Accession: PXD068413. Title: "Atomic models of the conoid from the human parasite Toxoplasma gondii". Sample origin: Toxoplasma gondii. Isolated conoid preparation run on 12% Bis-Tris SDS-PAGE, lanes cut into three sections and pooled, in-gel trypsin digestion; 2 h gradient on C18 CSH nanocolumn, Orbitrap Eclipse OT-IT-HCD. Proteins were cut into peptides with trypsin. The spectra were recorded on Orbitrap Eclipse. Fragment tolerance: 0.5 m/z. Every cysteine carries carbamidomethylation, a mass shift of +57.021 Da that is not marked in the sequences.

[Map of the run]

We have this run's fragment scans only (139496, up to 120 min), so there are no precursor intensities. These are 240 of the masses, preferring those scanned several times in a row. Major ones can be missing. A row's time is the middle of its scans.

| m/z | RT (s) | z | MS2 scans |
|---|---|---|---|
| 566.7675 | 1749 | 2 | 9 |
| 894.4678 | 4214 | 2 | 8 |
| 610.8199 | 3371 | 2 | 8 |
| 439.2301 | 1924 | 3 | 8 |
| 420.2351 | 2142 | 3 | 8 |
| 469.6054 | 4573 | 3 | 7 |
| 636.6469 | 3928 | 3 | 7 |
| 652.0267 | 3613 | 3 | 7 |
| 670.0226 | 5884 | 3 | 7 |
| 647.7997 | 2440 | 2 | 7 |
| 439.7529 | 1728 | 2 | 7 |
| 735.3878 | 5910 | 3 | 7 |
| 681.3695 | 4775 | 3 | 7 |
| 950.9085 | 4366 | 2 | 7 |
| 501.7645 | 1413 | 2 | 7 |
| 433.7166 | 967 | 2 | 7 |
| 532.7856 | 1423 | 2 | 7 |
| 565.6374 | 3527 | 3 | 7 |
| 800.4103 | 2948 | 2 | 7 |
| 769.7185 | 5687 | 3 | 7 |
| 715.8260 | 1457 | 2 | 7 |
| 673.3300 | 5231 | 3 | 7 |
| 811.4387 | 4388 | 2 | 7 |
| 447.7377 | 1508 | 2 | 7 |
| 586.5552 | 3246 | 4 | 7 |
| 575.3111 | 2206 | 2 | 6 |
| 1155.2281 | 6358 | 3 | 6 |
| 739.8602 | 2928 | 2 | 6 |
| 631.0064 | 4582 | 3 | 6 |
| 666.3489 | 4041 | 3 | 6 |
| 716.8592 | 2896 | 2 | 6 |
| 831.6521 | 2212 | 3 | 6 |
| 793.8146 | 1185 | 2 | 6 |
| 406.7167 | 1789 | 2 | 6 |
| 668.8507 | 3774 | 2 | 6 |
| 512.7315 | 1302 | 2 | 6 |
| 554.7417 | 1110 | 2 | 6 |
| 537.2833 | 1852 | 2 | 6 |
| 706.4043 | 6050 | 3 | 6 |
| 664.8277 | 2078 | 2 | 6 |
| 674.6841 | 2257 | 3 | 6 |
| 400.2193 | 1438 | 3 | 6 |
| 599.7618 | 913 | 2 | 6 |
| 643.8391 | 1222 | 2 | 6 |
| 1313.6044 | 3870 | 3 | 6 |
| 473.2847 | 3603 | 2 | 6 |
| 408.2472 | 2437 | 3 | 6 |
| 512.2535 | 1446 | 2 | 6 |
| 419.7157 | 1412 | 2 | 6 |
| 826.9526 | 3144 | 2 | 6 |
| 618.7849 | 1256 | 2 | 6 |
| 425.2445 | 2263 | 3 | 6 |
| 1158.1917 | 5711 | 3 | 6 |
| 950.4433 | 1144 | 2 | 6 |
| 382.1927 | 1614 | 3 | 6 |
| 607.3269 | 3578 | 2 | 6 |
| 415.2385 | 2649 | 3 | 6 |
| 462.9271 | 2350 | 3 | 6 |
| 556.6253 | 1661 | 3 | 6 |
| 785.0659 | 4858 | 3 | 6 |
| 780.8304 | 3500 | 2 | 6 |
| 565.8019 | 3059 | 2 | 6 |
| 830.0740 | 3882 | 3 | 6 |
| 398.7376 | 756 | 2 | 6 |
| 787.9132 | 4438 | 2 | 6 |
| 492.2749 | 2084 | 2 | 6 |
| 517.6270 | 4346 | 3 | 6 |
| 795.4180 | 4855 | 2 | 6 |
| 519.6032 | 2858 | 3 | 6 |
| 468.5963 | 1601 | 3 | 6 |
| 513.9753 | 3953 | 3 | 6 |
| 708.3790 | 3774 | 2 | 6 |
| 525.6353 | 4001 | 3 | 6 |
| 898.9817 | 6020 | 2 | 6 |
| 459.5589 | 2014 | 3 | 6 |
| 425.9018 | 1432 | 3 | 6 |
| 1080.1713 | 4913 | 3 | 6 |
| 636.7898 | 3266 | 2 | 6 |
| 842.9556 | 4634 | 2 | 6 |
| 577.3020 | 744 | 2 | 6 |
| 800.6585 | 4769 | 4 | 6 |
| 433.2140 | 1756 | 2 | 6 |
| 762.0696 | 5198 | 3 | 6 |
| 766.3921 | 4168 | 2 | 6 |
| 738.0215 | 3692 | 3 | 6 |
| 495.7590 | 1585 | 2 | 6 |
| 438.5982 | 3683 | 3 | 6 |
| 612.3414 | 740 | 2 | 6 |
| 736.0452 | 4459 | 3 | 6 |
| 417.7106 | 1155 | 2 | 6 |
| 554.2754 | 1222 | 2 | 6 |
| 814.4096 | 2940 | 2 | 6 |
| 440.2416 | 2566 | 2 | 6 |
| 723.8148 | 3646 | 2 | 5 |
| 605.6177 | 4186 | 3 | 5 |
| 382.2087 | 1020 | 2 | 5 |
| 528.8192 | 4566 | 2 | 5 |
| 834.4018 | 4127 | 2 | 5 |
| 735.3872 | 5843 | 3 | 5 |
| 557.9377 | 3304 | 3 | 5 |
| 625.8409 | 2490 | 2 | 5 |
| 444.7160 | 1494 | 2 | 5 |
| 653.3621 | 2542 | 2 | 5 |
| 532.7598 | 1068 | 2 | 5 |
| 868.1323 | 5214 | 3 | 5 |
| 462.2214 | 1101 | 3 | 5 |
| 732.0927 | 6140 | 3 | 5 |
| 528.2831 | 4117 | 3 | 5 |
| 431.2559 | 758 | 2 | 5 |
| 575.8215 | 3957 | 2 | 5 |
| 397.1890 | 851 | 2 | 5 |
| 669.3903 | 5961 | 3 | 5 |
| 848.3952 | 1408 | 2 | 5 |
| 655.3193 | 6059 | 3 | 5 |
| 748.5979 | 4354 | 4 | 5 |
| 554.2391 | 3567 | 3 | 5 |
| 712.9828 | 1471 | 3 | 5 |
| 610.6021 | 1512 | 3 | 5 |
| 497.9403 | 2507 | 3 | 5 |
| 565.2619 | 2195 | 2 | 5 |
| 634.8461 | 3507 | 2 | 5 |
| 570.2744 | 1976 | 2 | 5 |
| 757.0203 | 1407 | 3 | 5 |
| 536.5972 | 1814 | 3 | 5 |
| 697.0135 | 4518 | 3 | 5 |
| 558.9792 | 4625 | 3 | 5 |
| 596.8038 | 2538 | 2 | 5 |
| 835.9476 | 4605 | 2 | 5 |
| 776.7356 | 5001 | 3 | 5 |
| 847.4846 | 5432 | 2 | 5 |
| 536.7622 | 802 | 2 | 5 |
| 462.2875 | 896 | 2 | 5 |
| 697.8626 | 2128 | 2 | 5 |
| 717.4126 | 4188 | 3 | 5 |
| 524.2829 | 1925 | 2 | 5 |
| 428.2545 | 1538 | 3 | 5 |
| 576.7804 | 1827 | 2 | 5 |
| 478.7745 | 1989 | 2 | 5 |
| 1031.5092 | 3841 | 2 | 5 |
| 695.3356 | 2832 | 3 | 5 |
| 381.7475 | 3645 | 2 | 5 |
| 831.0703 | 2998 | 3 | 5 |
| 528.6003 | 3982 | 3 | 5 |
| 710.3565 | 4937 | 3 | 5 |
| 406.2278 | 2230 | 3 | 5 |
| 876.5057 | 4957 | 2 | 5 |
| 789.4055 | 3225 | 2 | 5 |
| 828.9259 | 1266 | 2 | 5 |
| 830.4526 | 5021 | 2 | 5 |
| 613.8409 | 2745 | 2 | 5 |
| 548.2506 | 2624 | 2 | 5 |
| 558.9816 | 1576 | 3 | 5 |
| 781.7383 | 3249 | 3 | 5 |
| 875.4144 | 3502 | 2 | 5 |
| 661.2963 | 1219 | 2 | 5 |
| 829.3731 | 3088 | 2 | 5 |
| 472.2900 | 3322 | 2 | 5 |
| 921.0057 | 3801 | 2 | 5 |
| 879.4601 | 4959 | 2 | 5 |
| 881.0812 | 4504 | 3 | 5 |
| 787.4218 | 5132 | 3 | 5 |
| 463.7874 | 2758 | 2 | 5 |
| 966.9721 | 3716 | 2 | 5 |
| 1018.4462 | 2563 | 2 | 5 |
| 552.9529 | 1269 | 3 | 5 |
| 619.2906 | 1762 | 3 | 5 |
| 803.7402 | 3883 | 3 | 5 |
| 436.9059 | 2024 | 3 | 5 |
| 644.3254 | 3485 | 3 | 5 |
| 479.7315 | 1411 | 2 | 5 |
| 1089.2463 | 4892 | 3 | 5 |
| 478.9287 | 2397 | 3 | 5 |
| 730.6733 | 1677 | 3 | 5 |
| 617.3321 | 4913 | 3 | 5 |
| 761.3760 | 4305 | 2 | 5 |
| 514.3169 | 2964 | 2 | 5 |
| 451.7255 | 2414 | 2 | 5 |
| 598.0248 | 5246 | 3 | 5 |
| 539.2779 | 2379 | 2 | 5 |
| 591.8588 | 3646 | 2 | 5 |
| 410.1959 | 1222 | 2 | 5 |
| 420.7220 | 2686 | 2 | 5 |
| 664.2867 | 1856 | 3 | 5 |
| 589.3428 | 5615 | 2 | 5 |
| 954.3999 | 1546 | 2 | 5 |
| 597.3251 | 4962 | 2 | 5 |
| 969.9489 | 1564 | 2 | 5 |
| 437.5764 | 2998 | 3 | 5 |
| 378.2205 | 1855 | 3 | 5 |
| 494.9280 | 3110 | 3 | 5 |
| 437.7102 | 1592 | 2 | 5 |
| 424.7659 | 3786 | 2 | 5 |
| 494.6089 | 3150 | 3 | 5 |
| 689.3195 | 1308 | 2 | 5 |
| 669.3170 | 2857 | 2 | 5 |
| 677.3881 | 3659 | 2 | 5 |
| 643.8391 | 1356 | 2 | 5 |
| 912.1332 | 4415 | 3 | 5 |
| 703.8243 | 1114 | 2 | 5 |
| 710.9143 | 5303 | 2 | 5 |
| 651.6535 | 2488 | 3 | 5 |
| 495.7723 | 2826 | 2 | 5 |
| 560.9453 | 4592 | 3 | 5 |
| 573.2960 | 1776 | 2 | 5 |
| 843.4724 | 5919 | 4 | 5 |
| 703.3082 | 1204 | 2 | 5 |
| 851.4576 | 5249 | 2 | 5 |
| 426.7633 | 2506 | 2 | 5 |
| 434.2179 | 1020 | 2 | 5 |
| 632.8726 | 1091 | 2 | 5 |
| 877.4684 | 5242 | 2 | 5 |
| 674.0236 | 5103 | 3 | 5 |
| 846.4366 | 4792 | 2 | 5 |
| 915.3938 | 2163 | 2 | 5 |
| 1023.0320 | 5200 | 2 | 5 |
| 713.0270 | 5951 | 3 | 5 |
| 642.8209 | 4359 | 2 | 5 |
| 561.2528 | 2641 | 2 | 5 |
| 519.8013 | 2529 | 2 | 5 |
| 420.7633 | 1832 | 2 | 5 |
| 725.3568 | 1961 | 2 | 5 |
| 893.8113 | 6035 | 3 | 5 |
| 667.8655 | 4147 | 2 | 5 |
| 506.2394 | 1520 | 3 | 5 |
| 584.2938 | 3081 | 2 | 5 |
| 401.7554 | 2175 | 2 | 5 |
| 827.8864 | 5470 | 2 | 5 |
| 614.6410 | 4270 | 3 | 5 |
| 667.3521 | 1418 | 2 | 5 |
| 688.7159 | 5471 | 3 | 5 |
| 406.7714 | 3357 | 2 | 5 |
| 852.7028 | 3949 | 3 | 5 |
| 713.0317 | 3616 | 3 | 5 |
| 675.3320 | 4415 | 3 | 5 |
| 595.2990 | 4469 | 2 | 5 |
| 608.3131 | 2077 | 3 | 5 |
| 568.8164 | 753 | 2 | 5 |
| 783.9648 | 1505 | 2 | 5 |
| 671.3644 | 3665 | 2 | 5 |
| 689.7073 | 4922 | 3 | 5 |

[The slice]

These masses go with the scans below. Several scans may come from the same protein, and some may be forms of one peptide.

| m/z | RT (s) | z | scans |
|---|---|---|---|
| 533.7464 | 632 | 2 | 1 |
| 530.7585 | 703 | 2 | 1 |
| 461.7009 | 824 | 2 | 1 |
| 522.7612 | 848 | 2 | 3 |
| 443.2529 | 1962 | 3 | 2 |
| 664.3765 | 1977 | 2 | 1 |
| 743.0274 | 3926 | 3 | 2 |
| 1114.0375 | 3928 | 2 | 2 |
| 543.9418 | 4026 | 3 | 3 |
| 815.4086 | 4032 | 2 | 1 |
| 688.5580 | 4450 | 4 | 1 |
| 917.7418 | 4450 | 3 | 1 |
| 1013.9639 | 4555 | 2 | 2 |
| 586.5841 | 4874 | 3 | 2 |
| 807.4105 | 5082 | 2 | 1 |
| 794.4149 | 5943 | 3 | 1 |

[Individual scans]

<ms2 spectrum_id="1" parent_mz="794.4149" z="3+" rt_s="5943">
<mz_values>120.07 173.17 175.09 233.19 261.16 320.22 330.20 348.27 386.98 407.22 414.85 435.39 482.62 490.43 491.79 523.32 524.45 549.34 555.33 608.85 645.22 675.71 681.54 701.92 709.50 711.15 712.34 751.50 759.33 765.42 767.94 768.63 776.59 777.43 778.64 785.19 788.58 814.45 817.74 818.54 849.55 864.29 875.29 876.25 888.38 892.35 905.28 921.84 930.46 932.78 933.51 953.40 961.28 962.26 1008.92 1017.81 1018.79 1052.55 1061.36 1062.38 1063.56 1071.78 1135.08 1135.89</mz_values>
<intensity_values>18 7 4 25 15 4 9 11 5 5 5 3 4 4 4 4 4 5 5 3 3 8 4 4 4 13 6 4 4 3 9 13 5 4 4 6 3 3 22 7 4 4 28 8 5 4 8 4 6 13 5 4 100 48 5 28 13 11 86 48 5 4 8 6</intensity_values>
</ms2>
Leading candidate: LFSLGDDVNALFYLPEQQRR (99%)
Peak labels: 120.07: imm(F) | 175.09: y1 | 233.19: a2 | 261.16: b2 | 320.22: a3 | 330.20: b3-H2O | 348.27: b3 | 711.15: y11++ | 767.94: y12++ | 817.74: y13++ | 875.29: y14++ | 932.78: y15++ | 961.28: y16++ or b9 | 1017.81: y17++ | 1061.36: y18++

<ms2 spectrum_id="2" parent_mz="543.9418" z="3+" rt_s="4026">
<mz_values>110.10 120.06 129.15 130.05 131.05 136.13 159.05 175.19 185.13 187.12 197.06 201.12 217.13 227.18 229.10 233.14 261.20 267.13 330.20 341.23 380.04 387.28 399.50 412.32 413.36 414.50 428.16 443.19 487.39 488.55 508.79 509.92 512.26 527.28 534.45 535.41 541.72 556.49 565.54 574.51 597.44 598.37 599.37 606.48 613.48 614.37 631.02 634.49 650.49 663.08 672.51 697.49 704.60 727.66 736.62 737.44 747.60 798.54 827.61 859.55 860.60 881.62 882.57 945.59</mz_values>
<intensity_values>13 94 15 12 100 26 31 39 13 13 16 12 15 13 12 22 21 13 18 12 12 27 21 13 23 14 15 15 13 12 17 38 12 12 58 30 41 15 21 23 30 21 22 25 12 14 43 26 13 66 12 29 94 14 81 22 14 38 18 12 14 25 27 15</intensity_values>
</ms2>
Leading candidate: SAFLEHM(+15.99)TYFLVR (99%)
Peak labels: 110.10: imm(H) | 120.06: imm(F) | 131.05: a2 | 136.13: imm(Y) | 159.05: b2 | 175.19: y1 | 387.28: y3 | 534.45: y4 | 541.72: y8++ | 606.48: y9++ | 613.48: b10-H2O++ | 663.08: y10++ | 697.49: y5 | 736.62: y11++ | 798.54: y6 | 945.59: y7

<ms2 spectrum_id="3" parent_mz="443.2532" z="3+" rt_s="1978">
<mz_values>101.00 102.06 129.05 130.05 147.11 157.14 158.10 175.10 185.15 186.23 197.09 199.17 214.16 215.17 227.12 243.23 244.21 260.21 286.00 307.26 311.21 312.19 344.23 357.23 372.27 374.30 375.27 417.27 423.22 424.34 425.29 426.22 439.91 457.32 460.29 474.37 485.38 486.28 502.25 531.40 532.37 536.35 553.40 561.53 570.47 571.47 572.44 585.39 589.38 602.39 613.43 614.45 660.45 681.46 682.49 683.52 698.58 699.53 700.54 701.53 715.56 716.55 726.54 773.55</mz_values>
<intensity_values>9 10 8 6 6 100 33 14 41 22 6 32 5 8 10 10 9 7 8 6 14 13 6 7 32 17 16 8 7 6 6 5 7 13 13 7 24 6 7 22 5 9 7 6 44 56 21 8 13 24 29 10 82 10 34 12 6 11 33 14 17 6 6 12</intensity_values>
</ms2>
Leading candidate: RSQLQLANLER (99%)
Peak labels: 157.14: y1-H2O | 175.10: y1 | 243.23: b4++ | 307.26: b5++ | 344.23: a3 | 372.27: b3 | 417.27: y3 | 457.32: a4 | 485.38: b4 | 486.28: b4 13C | 531.40: y4 | 532.37: y4 13C | 585.39: y5-NH3 or a5 | 602.39: y5 | 613.43: b5 | 614.45: b5 13C | 715.56: y6 | 716.55: y6 13C | 726.54: b6

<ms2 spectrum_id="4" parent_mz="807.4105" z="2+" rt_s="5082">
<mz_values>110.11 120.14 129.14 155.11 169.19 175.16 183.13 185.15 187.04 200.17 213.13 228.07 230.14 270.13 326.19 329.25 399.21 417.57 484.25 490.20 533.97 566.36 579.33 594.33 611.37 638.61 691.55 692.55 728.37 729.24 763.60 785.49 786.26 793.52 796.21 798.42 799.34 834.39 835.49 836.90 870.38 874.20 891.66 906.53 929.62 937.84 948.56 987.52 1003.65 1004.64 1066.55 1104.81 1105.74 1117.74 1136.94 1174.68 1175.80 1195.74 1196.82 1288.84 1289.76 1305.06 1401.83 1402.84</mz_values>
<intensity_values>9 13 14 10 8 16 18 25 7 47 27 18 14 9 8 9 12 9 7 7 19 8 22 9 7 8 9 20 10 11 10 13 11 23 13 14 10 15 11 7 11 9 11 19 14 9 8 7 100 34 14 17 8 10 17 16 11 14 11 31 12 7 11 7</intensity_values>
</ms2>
Against scan 2, this peptide measures about 16.00 Da lighter. Recurring here: that scan's y1. Moved by the same mass, divided by the ion's charge: scan 2's y7 to 929.62, y8++ to 533.97, y11++ to 728.37.
Leading candidate: SAFLEHMTYFLVR (90%)
Peak labels: 110.11: imm(H) | 120.14: imm(F) | 175.16: y1 | 533.97: y8++ | 728.37: y11++ | 929.62: y7 | 1066.55: y8 | 1195.74: y9 | 1196.82: y9 13C

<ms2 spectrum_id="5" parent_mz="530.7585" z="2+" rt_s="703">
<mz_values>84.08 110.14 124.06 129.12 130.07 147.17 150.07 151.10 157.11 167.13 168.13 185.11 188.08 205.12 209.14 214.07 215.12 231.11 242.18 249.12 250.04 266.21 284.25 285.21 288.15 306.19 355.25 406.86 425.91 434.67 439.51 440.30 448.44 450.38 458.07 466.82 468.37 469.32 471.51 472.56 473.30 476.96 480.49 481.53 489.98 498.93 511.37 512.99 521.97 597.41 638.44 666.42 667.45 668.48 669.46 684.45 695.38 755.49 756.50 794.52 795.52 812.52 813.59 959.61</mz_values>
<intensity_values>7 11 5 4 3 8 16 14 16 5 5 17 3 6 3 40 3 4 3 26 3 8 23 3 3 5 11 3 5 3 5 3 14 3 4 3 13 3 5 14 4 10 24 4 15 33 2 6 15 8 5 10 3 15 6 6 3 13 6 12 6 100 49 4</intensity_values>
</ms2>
Leading candidate: TM(+15.99)GSAELAHK (99%)
Peak labels: 110.14: imm(H) | 129.12: y1-H2O | 147.17: y1 | 231.11: b2-H2O | 249.12: b2 | 266.21: y2-H2O | 284.25: y2 | 288.15: b3-H2O | 306.19: b3 | 355.25: y3 | 406.86: y8++ | 450.38: y4-H2O | 468.37: y4 | 469.32: y4 13C | 480.49: y9++ | 521.97: precursor-H2O++ | 597.41: y5 | 668.48: y6 | 669.46: y6 13C | 755.49: y7 | 756.50: y7 13C | 794.52: y8-H2O | 812.52: y8 | 813.59: y8 13C | 959.61: y9

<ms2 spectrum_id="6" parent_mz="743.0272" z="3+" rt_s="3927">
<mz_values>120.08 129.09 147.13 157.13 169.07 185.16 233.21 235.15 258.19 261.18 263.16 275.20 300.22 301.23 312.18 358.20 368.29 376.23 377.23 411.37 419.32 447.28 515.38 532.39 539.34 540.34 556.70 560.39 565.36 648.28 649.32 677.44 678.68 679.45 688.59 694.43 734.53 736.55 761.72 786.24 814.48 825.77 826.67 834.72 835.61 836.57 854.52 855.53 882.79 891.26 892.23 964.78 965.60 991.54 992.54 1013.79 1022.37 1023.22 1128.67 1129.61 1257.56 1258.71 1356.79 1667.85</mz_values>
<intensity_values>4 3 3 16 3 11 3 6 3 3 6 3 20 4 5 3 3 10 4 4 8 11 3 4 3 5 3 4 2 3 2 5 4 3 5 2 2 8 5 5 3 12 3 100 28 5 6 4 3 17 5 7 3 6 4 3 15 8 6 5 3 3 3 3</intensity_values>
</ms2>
Leading candidate: ALDFLPVDVEHHGEEYTQK (99%)
Peak labels: 120.08: imm(F) | 147.13: y1 | 157.13: a2 | 185.16: b2 | 258.19: y2-NH3 | 275.20: y2 | 300.22: b3 | 358.20: y3-H2O | 376.23: y3 | 419.32: a4 | 447.28: b4 | 532.39: a5 | 539.34: y4 | 560.39: b5 | 736.55: y12++ | 825.77: y14-H2O++ or y14-NH3++ | 834.72: y14++ | 854.52: y7 | 855.53: y7 13C | 891.26: y15++ | 964.78: y16++ | 991.54: y8 | 992.54: y8 13C | 1022.37: y17++ | 1128.67: y9 | 1129.61: y9 13C | 1257.56: y10 | 1258.71: y10 13C | 1356.79: y11 | 1667.85: y14

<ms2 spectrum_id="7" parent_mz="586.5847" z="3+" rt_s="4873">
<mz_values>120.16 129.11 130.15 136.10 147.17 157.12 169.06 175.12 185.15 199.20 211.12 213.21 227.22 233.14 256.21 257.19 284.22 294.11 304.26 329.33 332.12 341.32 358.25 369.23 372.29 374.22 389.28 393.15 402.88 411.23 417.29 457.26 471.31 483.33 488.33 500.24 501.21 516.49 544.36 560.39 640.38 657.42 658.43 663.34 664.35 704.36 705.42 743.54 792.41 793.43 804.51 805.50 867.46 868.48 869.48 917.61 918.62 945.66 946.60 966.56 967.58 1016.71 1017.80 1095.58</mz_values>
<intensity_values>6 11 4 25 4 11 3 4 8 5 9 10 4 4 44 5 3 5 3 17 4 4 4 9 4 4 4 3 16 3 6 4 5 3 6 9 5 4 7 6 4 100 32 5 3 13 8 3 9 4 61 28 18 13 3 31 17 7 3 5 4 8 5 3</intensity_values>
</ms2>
Leading candidate: TDDPAYEVYCSYFK (99%)
Peak labels: 120.16: imm(F) | 129.11: y1-H2O | 136.10: imm(Y) | 147.17: y1 | 199.20: b2-H2O | 304.26: a3 | 332.12: b3 | 411.23: b4-H2O | 457.26: y3 | 500.24: b5 | 544.36: y4 | 663.34: b6 | 664.35: b6 13C | 704.36: y5 | 705.42: y5 13C | 792.41: b7 | 793.43: b7 13C | 867.46: y6 | 868.48: y6 13C | 966.56: y7 | 967.58: y7 13C | 1095.58: y8

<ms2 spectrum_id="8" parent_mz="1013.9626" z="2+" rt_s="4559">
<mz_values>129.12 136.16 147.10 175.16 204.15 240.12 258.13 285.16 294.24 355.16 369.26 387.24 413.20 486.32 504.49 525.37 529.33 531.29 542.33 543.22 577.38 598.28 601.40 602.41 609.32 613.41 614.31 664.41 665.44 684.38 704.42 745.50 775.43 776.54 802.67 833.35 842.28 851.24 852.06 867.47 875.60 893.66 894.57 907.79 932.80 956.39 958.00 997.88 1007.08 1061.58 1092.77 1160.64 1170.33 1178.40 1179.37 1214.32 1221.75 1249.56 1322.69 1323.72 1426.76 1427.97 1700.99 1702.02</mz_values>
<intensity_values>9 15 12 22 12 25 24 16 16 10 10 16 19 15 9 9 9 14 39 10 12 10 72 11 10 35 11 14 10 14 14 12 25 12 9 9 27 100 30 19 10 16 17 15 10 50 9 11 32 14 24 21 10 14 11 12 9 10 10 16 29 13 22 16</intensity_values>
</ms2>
Against scan 7, this peptide measures about 269.18 Da heavier. Recurring here: scan 7's y1, y5 and y6. Shifted by that mass: that scan's b3 to 601.40 (b5 here), b7 to 1061.58 (b9 here).
Leading candidate: LRTDDPAYEVYCSYFK (99%)
Peak labels: 129.12: y1-H2O | 136.16: imm(Y) | 147.10: y1 | 294.24: y2 | 486.32: b4 | 531.29: b9++ | 601.40: b5 | 602.41: b5 13C | 704.42: y5 | 867.47: y6 | 1061.58: b9 | 1160.64: b10 | 1323.72: b11 | 1426.76: y11

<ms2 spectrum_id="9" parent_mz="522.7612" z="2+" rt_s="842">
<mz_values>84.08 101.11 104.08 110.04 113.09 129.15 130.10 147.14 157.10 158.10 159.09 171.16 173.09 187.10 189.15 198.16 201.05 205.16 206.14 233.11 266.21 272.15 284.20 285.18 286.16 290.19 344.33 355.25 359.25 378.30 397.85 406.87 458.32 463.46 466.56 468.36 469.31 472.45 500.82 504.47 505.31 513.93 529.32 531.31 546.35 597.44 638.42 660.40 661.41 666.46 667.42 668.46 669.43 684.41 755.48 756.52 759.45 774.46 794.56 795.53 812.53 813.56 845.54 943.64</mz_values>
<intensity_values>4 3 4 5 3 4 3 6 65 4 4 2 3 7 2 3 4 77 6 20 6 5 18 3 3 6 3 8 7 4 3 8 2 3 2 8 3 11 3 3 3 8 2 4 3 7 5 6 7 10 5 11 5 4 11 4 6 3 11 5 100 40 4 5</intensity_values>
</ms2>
Against scan 5, the neutral mass is about 15.99 Da lighter. Recurring here: that scan's y1, y2, y3, y4, y5, y6, y7 and y8. Moved by the same mass, divided by the ion's charge: scan 5's b2 to 233.11, b3 to 290.19, y9++ to 472.45.
Leading candidate: TMGSAELAHK (99%)
Peak labels: 104.08: imm(M) | 110.04: imm(H) | 129.15: y1-H2O | 147.14: y1 | 205.16: a2 | 233.11: b2 | 266.21: y2-H2O | 272.15: b3-H2O | 284.20: y2 | 290.19: b3 | 355.25: y3 | 359.25: b4-H2O | 378.30: y7++ | 468.36: y4 | 469.31: y4 13C | 472.45: y9++ | 597.44: y5 | 668.46: y6 | 669.43: y6 13C | 755.48: y7 | 756.52: y7 13C | 794.56: y8-H2O | 812.53: y8 | 813.56: y8 13C

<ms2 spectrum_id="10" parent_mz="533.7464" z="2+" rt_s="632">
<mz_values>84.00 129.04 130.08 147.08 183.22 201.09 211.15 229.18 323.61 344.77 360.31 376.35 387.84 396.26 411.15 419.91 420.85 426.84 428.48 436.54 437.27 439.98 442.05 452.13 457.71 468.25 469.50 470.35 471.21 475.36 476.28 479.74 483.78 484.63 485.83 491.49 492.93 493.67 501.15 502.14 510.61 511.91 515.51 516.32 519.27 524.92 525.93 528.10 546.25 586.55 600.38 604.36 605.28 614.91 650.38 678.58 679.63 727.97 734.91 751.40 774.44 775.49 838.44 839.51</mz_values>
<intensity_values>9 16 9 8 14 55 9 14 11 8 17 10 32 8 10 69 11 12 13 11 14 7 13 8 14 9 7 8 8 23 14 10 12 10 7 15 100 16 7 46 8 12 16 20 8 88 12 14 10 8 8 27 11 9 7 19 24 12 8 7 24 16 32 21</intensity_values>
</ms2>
Leading candidate: EVSM(+15.99)EDGRK (95%)
Peak labels: 147.08: y1 | 201.09: a2 | 211.15: b2-H2O | 229.18: b2 | 360.31: y3 | 376.35: y6++ | 419.91: y7++ | 475.36: y4 | 524.92: precursor-H2O++ | 604.36: y5 | 605.28: y5 13C | 751.40: y6 | 838.44: y7 | 839.51: y7 13C

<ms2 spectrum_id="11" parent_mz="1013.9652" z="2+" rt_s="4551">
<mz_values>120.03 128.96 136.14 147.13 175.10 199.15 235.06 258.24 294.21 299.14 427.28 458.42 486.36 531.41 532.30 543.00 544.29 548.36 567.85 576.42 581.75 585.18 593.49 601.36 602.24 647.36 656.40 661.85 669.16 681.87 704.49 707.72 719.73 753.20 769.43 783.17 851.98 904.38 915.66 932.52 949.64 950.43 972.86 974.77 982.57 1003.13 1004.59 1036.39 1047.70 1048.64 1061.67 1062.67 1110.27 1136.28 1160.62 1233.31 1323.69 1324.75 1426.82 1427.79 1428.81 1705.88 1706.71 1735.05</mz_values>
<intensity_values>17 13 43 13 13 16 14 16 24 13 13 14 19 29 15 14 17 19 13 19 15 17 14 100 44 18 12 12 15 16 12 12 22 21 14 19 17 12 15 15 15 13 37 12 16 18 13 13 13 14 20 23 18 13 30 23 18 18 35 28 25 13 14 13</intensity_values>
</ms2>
The same precursor as scan 8 and at about the same time. Recurring here: that scan's b9, b9++, b10, b11, y1, y2, y5 and y11.
Leading candidate: LRTDDPAYEVYCSYFK (99%)
Peak labels: 120.03: imm(F) | 136.14: imm(Y) | 147.13: y1 | 294.21: y2 | 486.36: b4 | 531.41: b9++ | 544.29: y4 | 548.36: y8++ | 601.36: b5 | 602.24: b5 13C | 704.49: y5 | 769.43: b7 | 932.52: b8 | 1061.67: b9 | 1160.62: b10 | 1323.69: b11 | 1324.75: b11 13C | 1426.82: y11 | 1427.79: y11 13C

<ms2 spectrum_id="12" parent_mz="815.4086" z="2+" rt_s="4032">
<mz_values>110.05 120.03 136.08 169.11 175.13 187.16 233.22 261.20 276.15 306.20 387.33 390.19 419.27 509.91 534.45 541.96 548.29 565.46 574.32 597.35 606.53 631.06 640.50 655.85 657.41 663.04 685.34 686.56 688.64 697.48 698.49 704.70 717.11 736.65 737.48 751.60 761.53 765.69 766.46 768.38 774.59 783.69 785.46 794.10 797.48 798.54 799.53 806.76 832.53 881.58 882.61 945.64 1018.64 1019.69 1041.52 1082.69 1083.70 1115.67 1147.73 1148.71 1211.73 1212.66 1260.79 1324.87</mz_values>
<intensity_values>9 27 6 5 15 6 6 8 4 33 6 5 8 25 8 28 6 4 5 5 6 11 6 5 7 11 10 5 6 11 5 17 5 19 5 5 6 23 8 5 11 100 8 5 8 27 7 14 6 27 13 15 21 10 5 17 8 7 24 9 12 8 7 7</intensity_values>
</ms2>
The same neutral mass as scan 2, at another charge and at about the same time. The peaks in common include scan 2's y4, y5, y6, y7, y8++, y9++, y10++ and y11++.
Leading candidate: SAFLEHM(+15.99)TYFLVR (99%)
Peak labels: 110.05: imm(H) | 120.03: imm(F) | 136.08: imm(Y) | 175.13: y1 | 306.20: b3 | 387.33: y3 | 419.27: b4 | 534.45: y4 | 541.96: y8++ | 548.29: b5 | 606.53: y9++ | 657.41: a6 | 663.04: y10++ | 685.34: b6 | 697.48: y5 | 698.49: y5 13C | 736.65: y11++ | 798.54: y6 | 799.53: y6 13C | 806.76: precursor-H2O++ | 832.53: b7 | 945.64: y7 | 1082.69: y8 | 1083.70: y8 13C | 1211.73: y9 | 1212.66: y9 13C | 1324.87: y10

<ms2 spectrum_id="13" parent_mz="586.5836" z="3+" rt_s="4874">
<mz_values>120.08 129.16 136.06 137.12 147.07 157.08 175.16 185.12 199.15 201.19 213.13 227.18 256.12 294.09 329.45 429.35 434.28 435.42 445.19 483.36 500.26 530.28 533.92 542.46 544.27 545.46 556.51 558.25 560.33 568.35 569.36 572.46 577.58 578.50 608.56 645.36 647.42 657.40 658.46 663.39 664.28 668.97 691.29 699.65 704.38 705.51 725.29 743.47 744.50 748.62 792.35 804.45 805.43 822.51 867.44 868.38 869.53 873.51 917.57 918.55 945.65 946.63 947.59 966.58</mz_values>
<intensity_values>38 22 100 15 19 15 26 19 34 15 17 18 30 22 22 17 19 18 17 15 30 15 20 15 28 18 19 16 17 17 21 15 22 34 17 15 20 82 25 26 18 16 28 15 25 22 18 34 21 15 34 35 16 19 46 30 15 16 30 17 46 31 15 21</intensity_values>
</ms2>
Same precursor as scan 7 and at about the same time. Recurring here: scan 7's b5, b6, b7, y1, y4, y5, y6 and y7.
Leading candidate: TDDPAYEVYCSYFK (99%)
Peak labels: 120.08: imm(F) | 129.16: y1-H2O | 136.06: imm(Y) | 147.07: y1 | 199.15: b2-H2O | 294.09: y2 | 429.35: b4 | 434.28: y6++ | 500.26: b5 | 544.27: y4 | 663.39: b6 | 704.38: y5 | 792.35: b7 | 867.44: y6 | 868.38: y6 13C | 966.58: y7

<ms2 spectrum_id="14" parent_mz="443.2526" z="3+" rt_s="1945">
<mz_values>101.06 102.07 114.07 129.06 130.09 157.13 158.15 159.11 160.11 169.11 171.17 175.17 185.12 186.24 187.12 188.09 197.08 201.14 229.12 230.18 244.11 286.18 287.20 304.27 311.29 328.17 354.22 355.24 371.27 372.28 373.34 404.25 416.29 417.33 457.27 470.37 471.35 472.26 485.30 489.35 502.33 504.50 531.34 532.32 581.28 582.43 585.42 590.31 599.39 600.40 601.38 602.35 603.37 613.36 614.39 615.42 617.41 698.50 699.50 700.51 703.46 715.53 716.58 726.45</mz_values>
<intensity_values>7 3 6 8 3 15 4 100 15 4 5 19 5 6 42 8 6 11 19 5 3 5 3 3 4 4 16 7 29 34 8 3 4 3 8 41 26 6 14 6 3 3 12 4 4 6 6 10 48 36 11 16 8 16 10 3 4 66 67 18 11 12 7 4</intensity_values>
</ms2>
Same precursor as scan 3. Shared peaks include that scan's b3, b4, b5, b6, y1, y4, y5 and y6.
Leading candidate: RSQLQLANLER (99%)
Peak labels: 157.13: y1-H2O | 175.17: y1 | 244.11: b2 | 286.18: y2-H2O | 304.27: y2 | 354.22: b3-H2O | 372.28: b3 | 373.34: b3 13C | 485.30: b4 | 531.34: y4 | 532.32: y4 13C | 602.35: y5 | 613.36: b5 | 715.53: y6 | 716.58: y6 13C | 726.45: b6

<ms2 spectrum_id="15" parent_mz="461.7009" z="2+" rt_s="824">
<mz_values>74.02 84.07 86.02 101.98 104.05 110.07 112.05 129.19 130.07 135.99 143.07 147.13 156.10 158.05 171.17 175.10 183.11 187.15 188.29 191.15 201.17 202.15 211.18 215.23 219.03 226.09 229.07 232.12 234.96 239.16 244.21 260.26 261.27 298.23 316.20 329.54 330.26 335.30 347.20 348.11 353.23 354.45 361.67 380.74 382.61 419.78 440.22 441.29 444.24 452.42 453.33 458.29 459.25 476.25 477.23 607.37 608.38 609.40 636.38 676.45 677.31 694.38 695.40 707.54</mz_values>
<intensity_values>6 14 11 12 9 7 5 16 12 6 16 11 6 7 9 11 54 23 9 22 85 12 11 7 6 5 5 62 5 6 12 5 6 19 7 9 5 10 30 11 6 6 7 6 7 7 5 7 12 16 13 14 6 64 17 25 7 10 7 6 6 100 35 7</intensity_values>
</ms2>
Compared with scan 10, the neutral mass is about 144.09 Da lighter. Recurring here: that scan's b2. Shifted by that mass: scan 10's y6 to 607.37 (y5 here), y7 to 694.38 (y6 here).
Leading candidate: EVSMEDGR (99%)
Peak labels: 104.05: imm(M) | 158.05: y1-NH3 | 175.10: y1 | 201.17: a2 | 211.18: b2-H2O | 215.23: y2-NH3 | 229.07: b2 | 232.12: y2 | 298.23: b3-H2O | 316.20: b3 | 330.26: y3-NH3 | 347.20: y3 | 476.25: y4 | 477.23: y4 13C | 607.37: y5 | 608.38: y5 13C | 694.38: y6 | 695.40: y6 13C

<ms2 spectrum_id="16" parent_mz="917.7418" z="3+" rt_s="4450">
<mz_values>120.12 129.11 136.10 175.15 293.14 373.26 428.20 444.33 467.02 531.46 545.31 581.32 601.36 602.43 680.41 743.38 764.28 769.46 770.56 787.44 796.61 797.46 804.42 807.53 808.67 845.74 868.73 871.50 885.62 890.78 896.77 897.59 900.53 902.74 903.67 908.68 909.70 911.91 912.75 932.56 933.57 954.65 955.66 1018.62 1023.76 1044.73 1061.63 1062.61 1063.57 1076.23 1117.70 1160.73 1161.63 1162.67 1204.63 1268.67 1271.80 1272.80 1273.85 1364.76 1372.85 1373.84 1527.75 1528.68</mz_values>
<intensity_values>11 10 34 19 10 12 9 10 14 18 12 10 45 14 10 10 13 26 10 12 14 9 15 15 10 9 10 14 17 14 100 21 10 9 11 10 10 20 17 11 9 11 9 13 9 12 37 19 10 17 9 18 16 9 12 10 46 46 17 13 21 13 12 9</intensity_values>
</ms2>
Relative to scan 11, the neutral mass is about 724.29 Da heavier. Recurring here: that scan's b5, b7, b8, b9 and b10. Moved by the same mass: scan 11's y1 to 871.50 (y6 here), y2 to 1018.62 (y7 here), y4 to 1268.67 (y9 here).
Leading candidate: LRTDDPAYEVYCSYFKEM(+15.99)YER (99%)
Peak labels: 120.12: imm(F) | 136.10: imm(Y) | 175.15: y1 | 467.02: b8++ | 531.46: b9++ or y11+++ | 601.36: b5 | 602.43: b5 13C | 680.41: b6-H2O | 743.38: y5 | 769.46: b7 | 770.56: b7 13C | 787.44: y11-H2O++ | 796.61: y11++ | 871.50: y6 | 911.91: precursor-H2O+++ | 932.56: b8 | 1018.62: y7 | 1061.63: b9 | 1062.61: b9 13C | 1076.23: y16++ | 1160.73: b10 | 1161.63: b10 13C | 1268.67: y9

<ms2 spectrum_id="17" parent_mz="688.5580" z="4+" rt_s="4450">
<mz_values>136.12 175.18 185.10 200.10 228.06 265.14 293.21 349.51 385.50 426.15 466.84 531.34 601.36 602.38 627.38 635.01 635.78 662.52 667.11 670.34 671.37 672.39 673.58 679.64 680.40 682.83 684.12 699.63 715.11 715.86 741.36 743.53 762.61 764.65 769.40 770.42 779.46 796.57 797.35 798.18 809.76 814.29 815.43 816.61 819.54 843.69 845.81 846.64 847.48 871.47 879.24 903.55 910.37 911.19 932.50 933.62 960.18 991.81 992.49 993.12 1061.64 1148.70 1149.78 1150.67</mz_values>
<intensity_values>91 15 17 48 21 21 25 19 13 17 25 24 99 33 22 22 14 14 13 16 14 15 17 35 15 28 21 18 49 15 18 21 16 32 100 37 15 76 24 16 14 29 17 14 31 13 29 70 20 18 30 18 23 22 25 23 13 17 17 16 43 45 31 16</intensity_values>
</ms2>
The same neutral mass as scan 16, in a different charge state and at about the same time. Recurring here: that scan's b5, b7, b8, b8++, b9, y1, y6 and y11++.
Leading candidate: LRTDDPAYEVYCSYFKEM(+15.99)YER (99%)
Peak labels: 136.12: imm(Y) | 175.18: y1 | 385.50: b7++ | 466.84: b8++ | 531.34: b9++ or y11+++ | 601.36: b5 | 602.38: b5 13C | 635.01: y9++ | 662.52: b11++ | 670.34: a6 or b16+++ | 684.12: precursor-H2O++++ | 715.11: y10++ | 769.40: b7 | 770.42: b7 13C | 796.57: y11++ | 845.81: y12++ | 871.47: y6 | 910.37: y13++ | 932.50: b8 | 991.81: y14++ | 1061.64: b9

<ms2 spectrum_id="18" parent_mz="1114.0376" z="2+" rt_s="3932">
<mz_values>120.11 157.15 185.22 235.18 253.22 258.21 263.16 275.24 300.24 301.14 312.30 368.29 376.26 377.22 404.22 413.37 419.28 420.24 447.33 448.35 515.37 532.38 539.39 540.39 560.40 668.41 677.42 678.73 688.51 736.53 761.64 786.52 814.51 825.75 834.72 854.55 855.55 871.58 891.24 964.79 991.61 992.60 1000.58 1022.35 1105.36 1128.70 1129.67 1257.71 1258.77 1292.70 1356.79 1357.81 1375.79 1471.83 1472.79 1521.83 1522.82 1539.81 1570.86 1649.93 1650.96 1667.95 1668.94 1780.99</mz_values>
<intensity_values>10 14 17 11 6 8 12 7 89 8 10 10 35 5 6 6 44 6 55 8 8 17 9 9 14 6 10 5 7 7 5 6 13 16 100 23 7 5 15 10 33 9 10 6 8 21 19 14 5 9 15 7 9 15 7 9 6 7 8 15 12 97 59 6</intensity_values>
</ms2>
The same neutral mass as scan 6, in a different charge state and at about the same time. The peaks in common include that scan's y10, y11, y12++, y14, y14++, y15++, y16++ and y17++.
Leading candidate: ALDFLPVDVEHHGEEYTQK (99%)
Peak labels: 120.11: imm(F) | 157.15: a2 | 185.22: b2 | 258.21: y2-NH3 | 275.24: y2 | 300.24: b3 | 376.26: y3 | 377.22: y3 13C | 419.28: a4 | 447.33: b4 | 448.35: b4 13C | 532.38: a5 | 539.39: y4 | 560.40: b5 | 668.41: y5 | 736.53: y12++ | 825.75: y14-H2O++ | 834.72: y14++ | 854.55: y7 | 855.55: y7 13C | 871.58: b8 | 891.24: y15++ | 964.79: y16++ | 991.61: y8 | 992.60: y8 13C | 1022.35: y17++ | 1105.36: precursor-H2O++ | 1128.70: y9 | 1129.67: y9 13C | 1257.71: y10 | 1258.77: y10 13C | 1356.79: y11 | 1357.81: y11 13C | 1471.83: y12 | 1472.79: y12 13C | 1570.86: y13 | 1649.93: y14-H2O | 1650.96: y14-H2O 13C | 1667.95: y14 | 1668.94: y14 13C | 1780.99: y15

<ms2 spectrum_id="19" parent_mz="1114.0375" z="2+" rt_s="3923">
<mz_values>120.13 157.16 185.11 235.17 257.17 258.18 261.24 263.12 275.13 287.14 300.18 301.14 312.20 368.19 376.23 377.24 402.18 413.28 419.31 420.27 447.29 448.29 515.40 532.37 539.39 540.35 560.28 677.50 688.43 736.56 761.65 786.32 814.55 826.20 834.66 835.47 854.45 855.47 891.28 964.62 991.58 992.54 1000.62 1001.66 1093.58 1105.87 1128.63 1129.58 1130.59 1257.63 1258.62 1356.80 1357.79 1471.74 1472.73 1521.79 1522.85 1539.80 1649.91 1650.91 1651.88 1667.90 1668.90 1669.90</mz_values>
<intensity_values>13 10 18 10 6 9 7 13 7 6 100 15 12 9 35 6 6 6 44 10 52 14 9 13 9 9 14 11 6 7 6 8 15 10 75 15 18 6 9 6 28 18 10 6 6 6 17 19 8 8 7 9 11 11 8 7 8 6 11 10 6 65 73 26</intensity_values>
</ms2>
The same precursor as scan 18 and at about the same time. The peaks in common include scan 18's y10, y11, y12, y12++, y14, y14++, y15++ and y16++.
Leading candidate: ALDFLPVDVEHHGEEYTQK (99%)
Peak labels: 120.13: imm(F) | 157.16: a2 | 185.11: b2 | 257.17: y2-H2O | 258.18: y2-NH3 | 275.13: y2 | 300.18: b3 | 376.23: y3 | 377.24: y3 13C | 419.31: a4 | 447.29: b4 | 448.29: b4 13C | 532.37: a5 | 539.39: y4 | 560.28: b5 | 736.56: y12++ | 786.32: y13++ | 834.66: y14++ | 854.45: y7 | 855.47: y7 13C | 891.28: y15++ | 964.62: y16++ | 991.58: y8 | 992.54: y8 13C | 1128.63: y9 | 1257.63: y10 | 1258.62: y10 13C | 1356.80: y11 | 1471.74: y12 | 1472.73: y12 13C | 1649.91: y14-H2O | 1650.91: y14-H2O 13C | 1667.90: y14 | 1668.90: y14 13C

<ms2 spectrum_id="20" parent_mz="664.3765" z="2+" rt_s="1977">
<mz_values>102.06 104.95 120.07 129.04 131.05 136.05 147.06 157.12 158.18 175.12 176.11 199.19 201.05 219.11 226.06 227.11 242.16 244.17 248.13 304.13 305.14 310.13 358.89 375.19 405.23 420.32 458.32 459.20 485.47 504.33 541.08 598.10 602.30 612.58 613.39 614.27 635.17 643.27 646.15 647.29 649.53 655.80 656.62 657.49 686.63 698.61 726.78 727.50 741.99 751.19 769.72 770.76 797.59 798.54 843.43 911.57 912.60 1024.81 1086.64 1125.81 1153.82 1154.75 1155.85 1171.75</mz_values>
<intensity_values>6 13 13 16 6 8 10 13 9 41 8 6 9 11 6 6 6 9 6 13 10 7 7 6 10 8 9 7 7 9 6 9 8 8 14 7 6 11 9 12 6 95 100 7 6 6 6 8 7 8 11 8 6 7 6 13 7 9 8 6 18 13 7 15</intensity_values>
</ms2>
The same neutral mass as scan 3, at another charge and at about the same time. Recurring here: that scan's b4, b5, y1 and y5.
Leading candidate: RSQLQLANLER (99%)
Peak labels: 129.04: a1 | 157.12: y1-H2O | 175.12: y1 | 226.06: b2-H2O | 227.11: b2-NH3 | 244.17: b2 | 304.13: y2 | 485.47: b4 | 602.30: y5 | 613.39: b5 | 614.27: b5 13C | 655.80: precursor-H2O++ | 797.59: b7 | 843.43: y7 | 911.57: b8 | 912.60: b8 13C | 1024.81: b9 | 1153.82: b10 | 1154.75: b10 13C | 1171.75: y10

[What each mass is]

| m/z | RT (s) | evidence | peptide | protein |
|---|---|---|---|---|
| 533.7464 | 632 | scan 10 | EVSM(+15.99)EDGRK | Uncharacterized protein (S8F0X4) |
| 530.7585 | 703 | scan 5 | TM(+15.99)GSAELAHK | Uncharacterized protein (S8F0X4) |
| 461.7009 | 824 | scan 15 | EVSMEDGR | Uncharacterized protein (S8F0X4) |
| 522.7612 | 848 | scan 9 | TMGSAELAHK | Uncharacterized protein (S8F0X4) |
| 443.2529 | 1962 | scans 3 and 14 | RSQLQLANLER | Uncharacterized protein (S8F0X4) |
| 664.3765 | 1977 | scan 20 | RSQLQLANLER | Uncharacterized protein (S8F0X4) |
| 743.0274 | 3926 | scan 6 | ALDFLPVDVEHHGEEYTQK | Uncharacterized protein (S8F0X4) |
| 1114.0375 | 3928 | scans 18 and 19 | ALDFLPVDVEHHGEEYTQK | Uncharacterized protein (S8F0X4) |
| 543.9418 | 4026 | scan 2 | SAFLEHM(+15.99)TYFLVR | Uncharacterized protein (S8F0X4) |
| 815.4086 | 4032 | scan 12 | SAFLEHM(+15.99)TYFLVR | Uncharacterized protein (S8F0X4) |
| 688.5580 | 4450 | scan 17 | LRTDDPAYEVYCSYFKEM(+15.99)YER | Uncharacterized protein (S8F0X4) |
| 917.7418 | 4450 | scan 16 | LRTDDPAYEVYCSYFKEM(+15.99)YER | Uncharacterized protein (S8F0X4) |
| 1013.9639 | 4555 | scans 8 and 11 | LRTDDPAYEVYCSYFK | Uncharacterized protein (S8F0X4) |
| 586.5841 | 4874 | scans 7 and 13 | TDDPAYEVYCSYFK | Uncharacterized protein (S8F0X4) |
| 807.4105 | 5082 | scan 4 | SAFLEHMTYFLVR | Uncharacterized protein (S8F0X4) |
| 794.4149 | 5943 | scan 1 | LFSLGDDVNALFYLPEQQRR | Uncharacterized protein (S8F0X4) |

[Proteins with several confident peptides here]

- Scans 1, 2, 3, 4, 5, 6, 7, 8, 9, 10, 11, 12, 13, 14, 15, 16, 17, 18, 19 and 20: 10 peptides of Uncharacterized protein (TGME49_268830, S8F0X4). These scans cover residues 233-245, 280-290, 293-311, 360-379, 440-460, 466-474 and 496-505 of its 536 residues.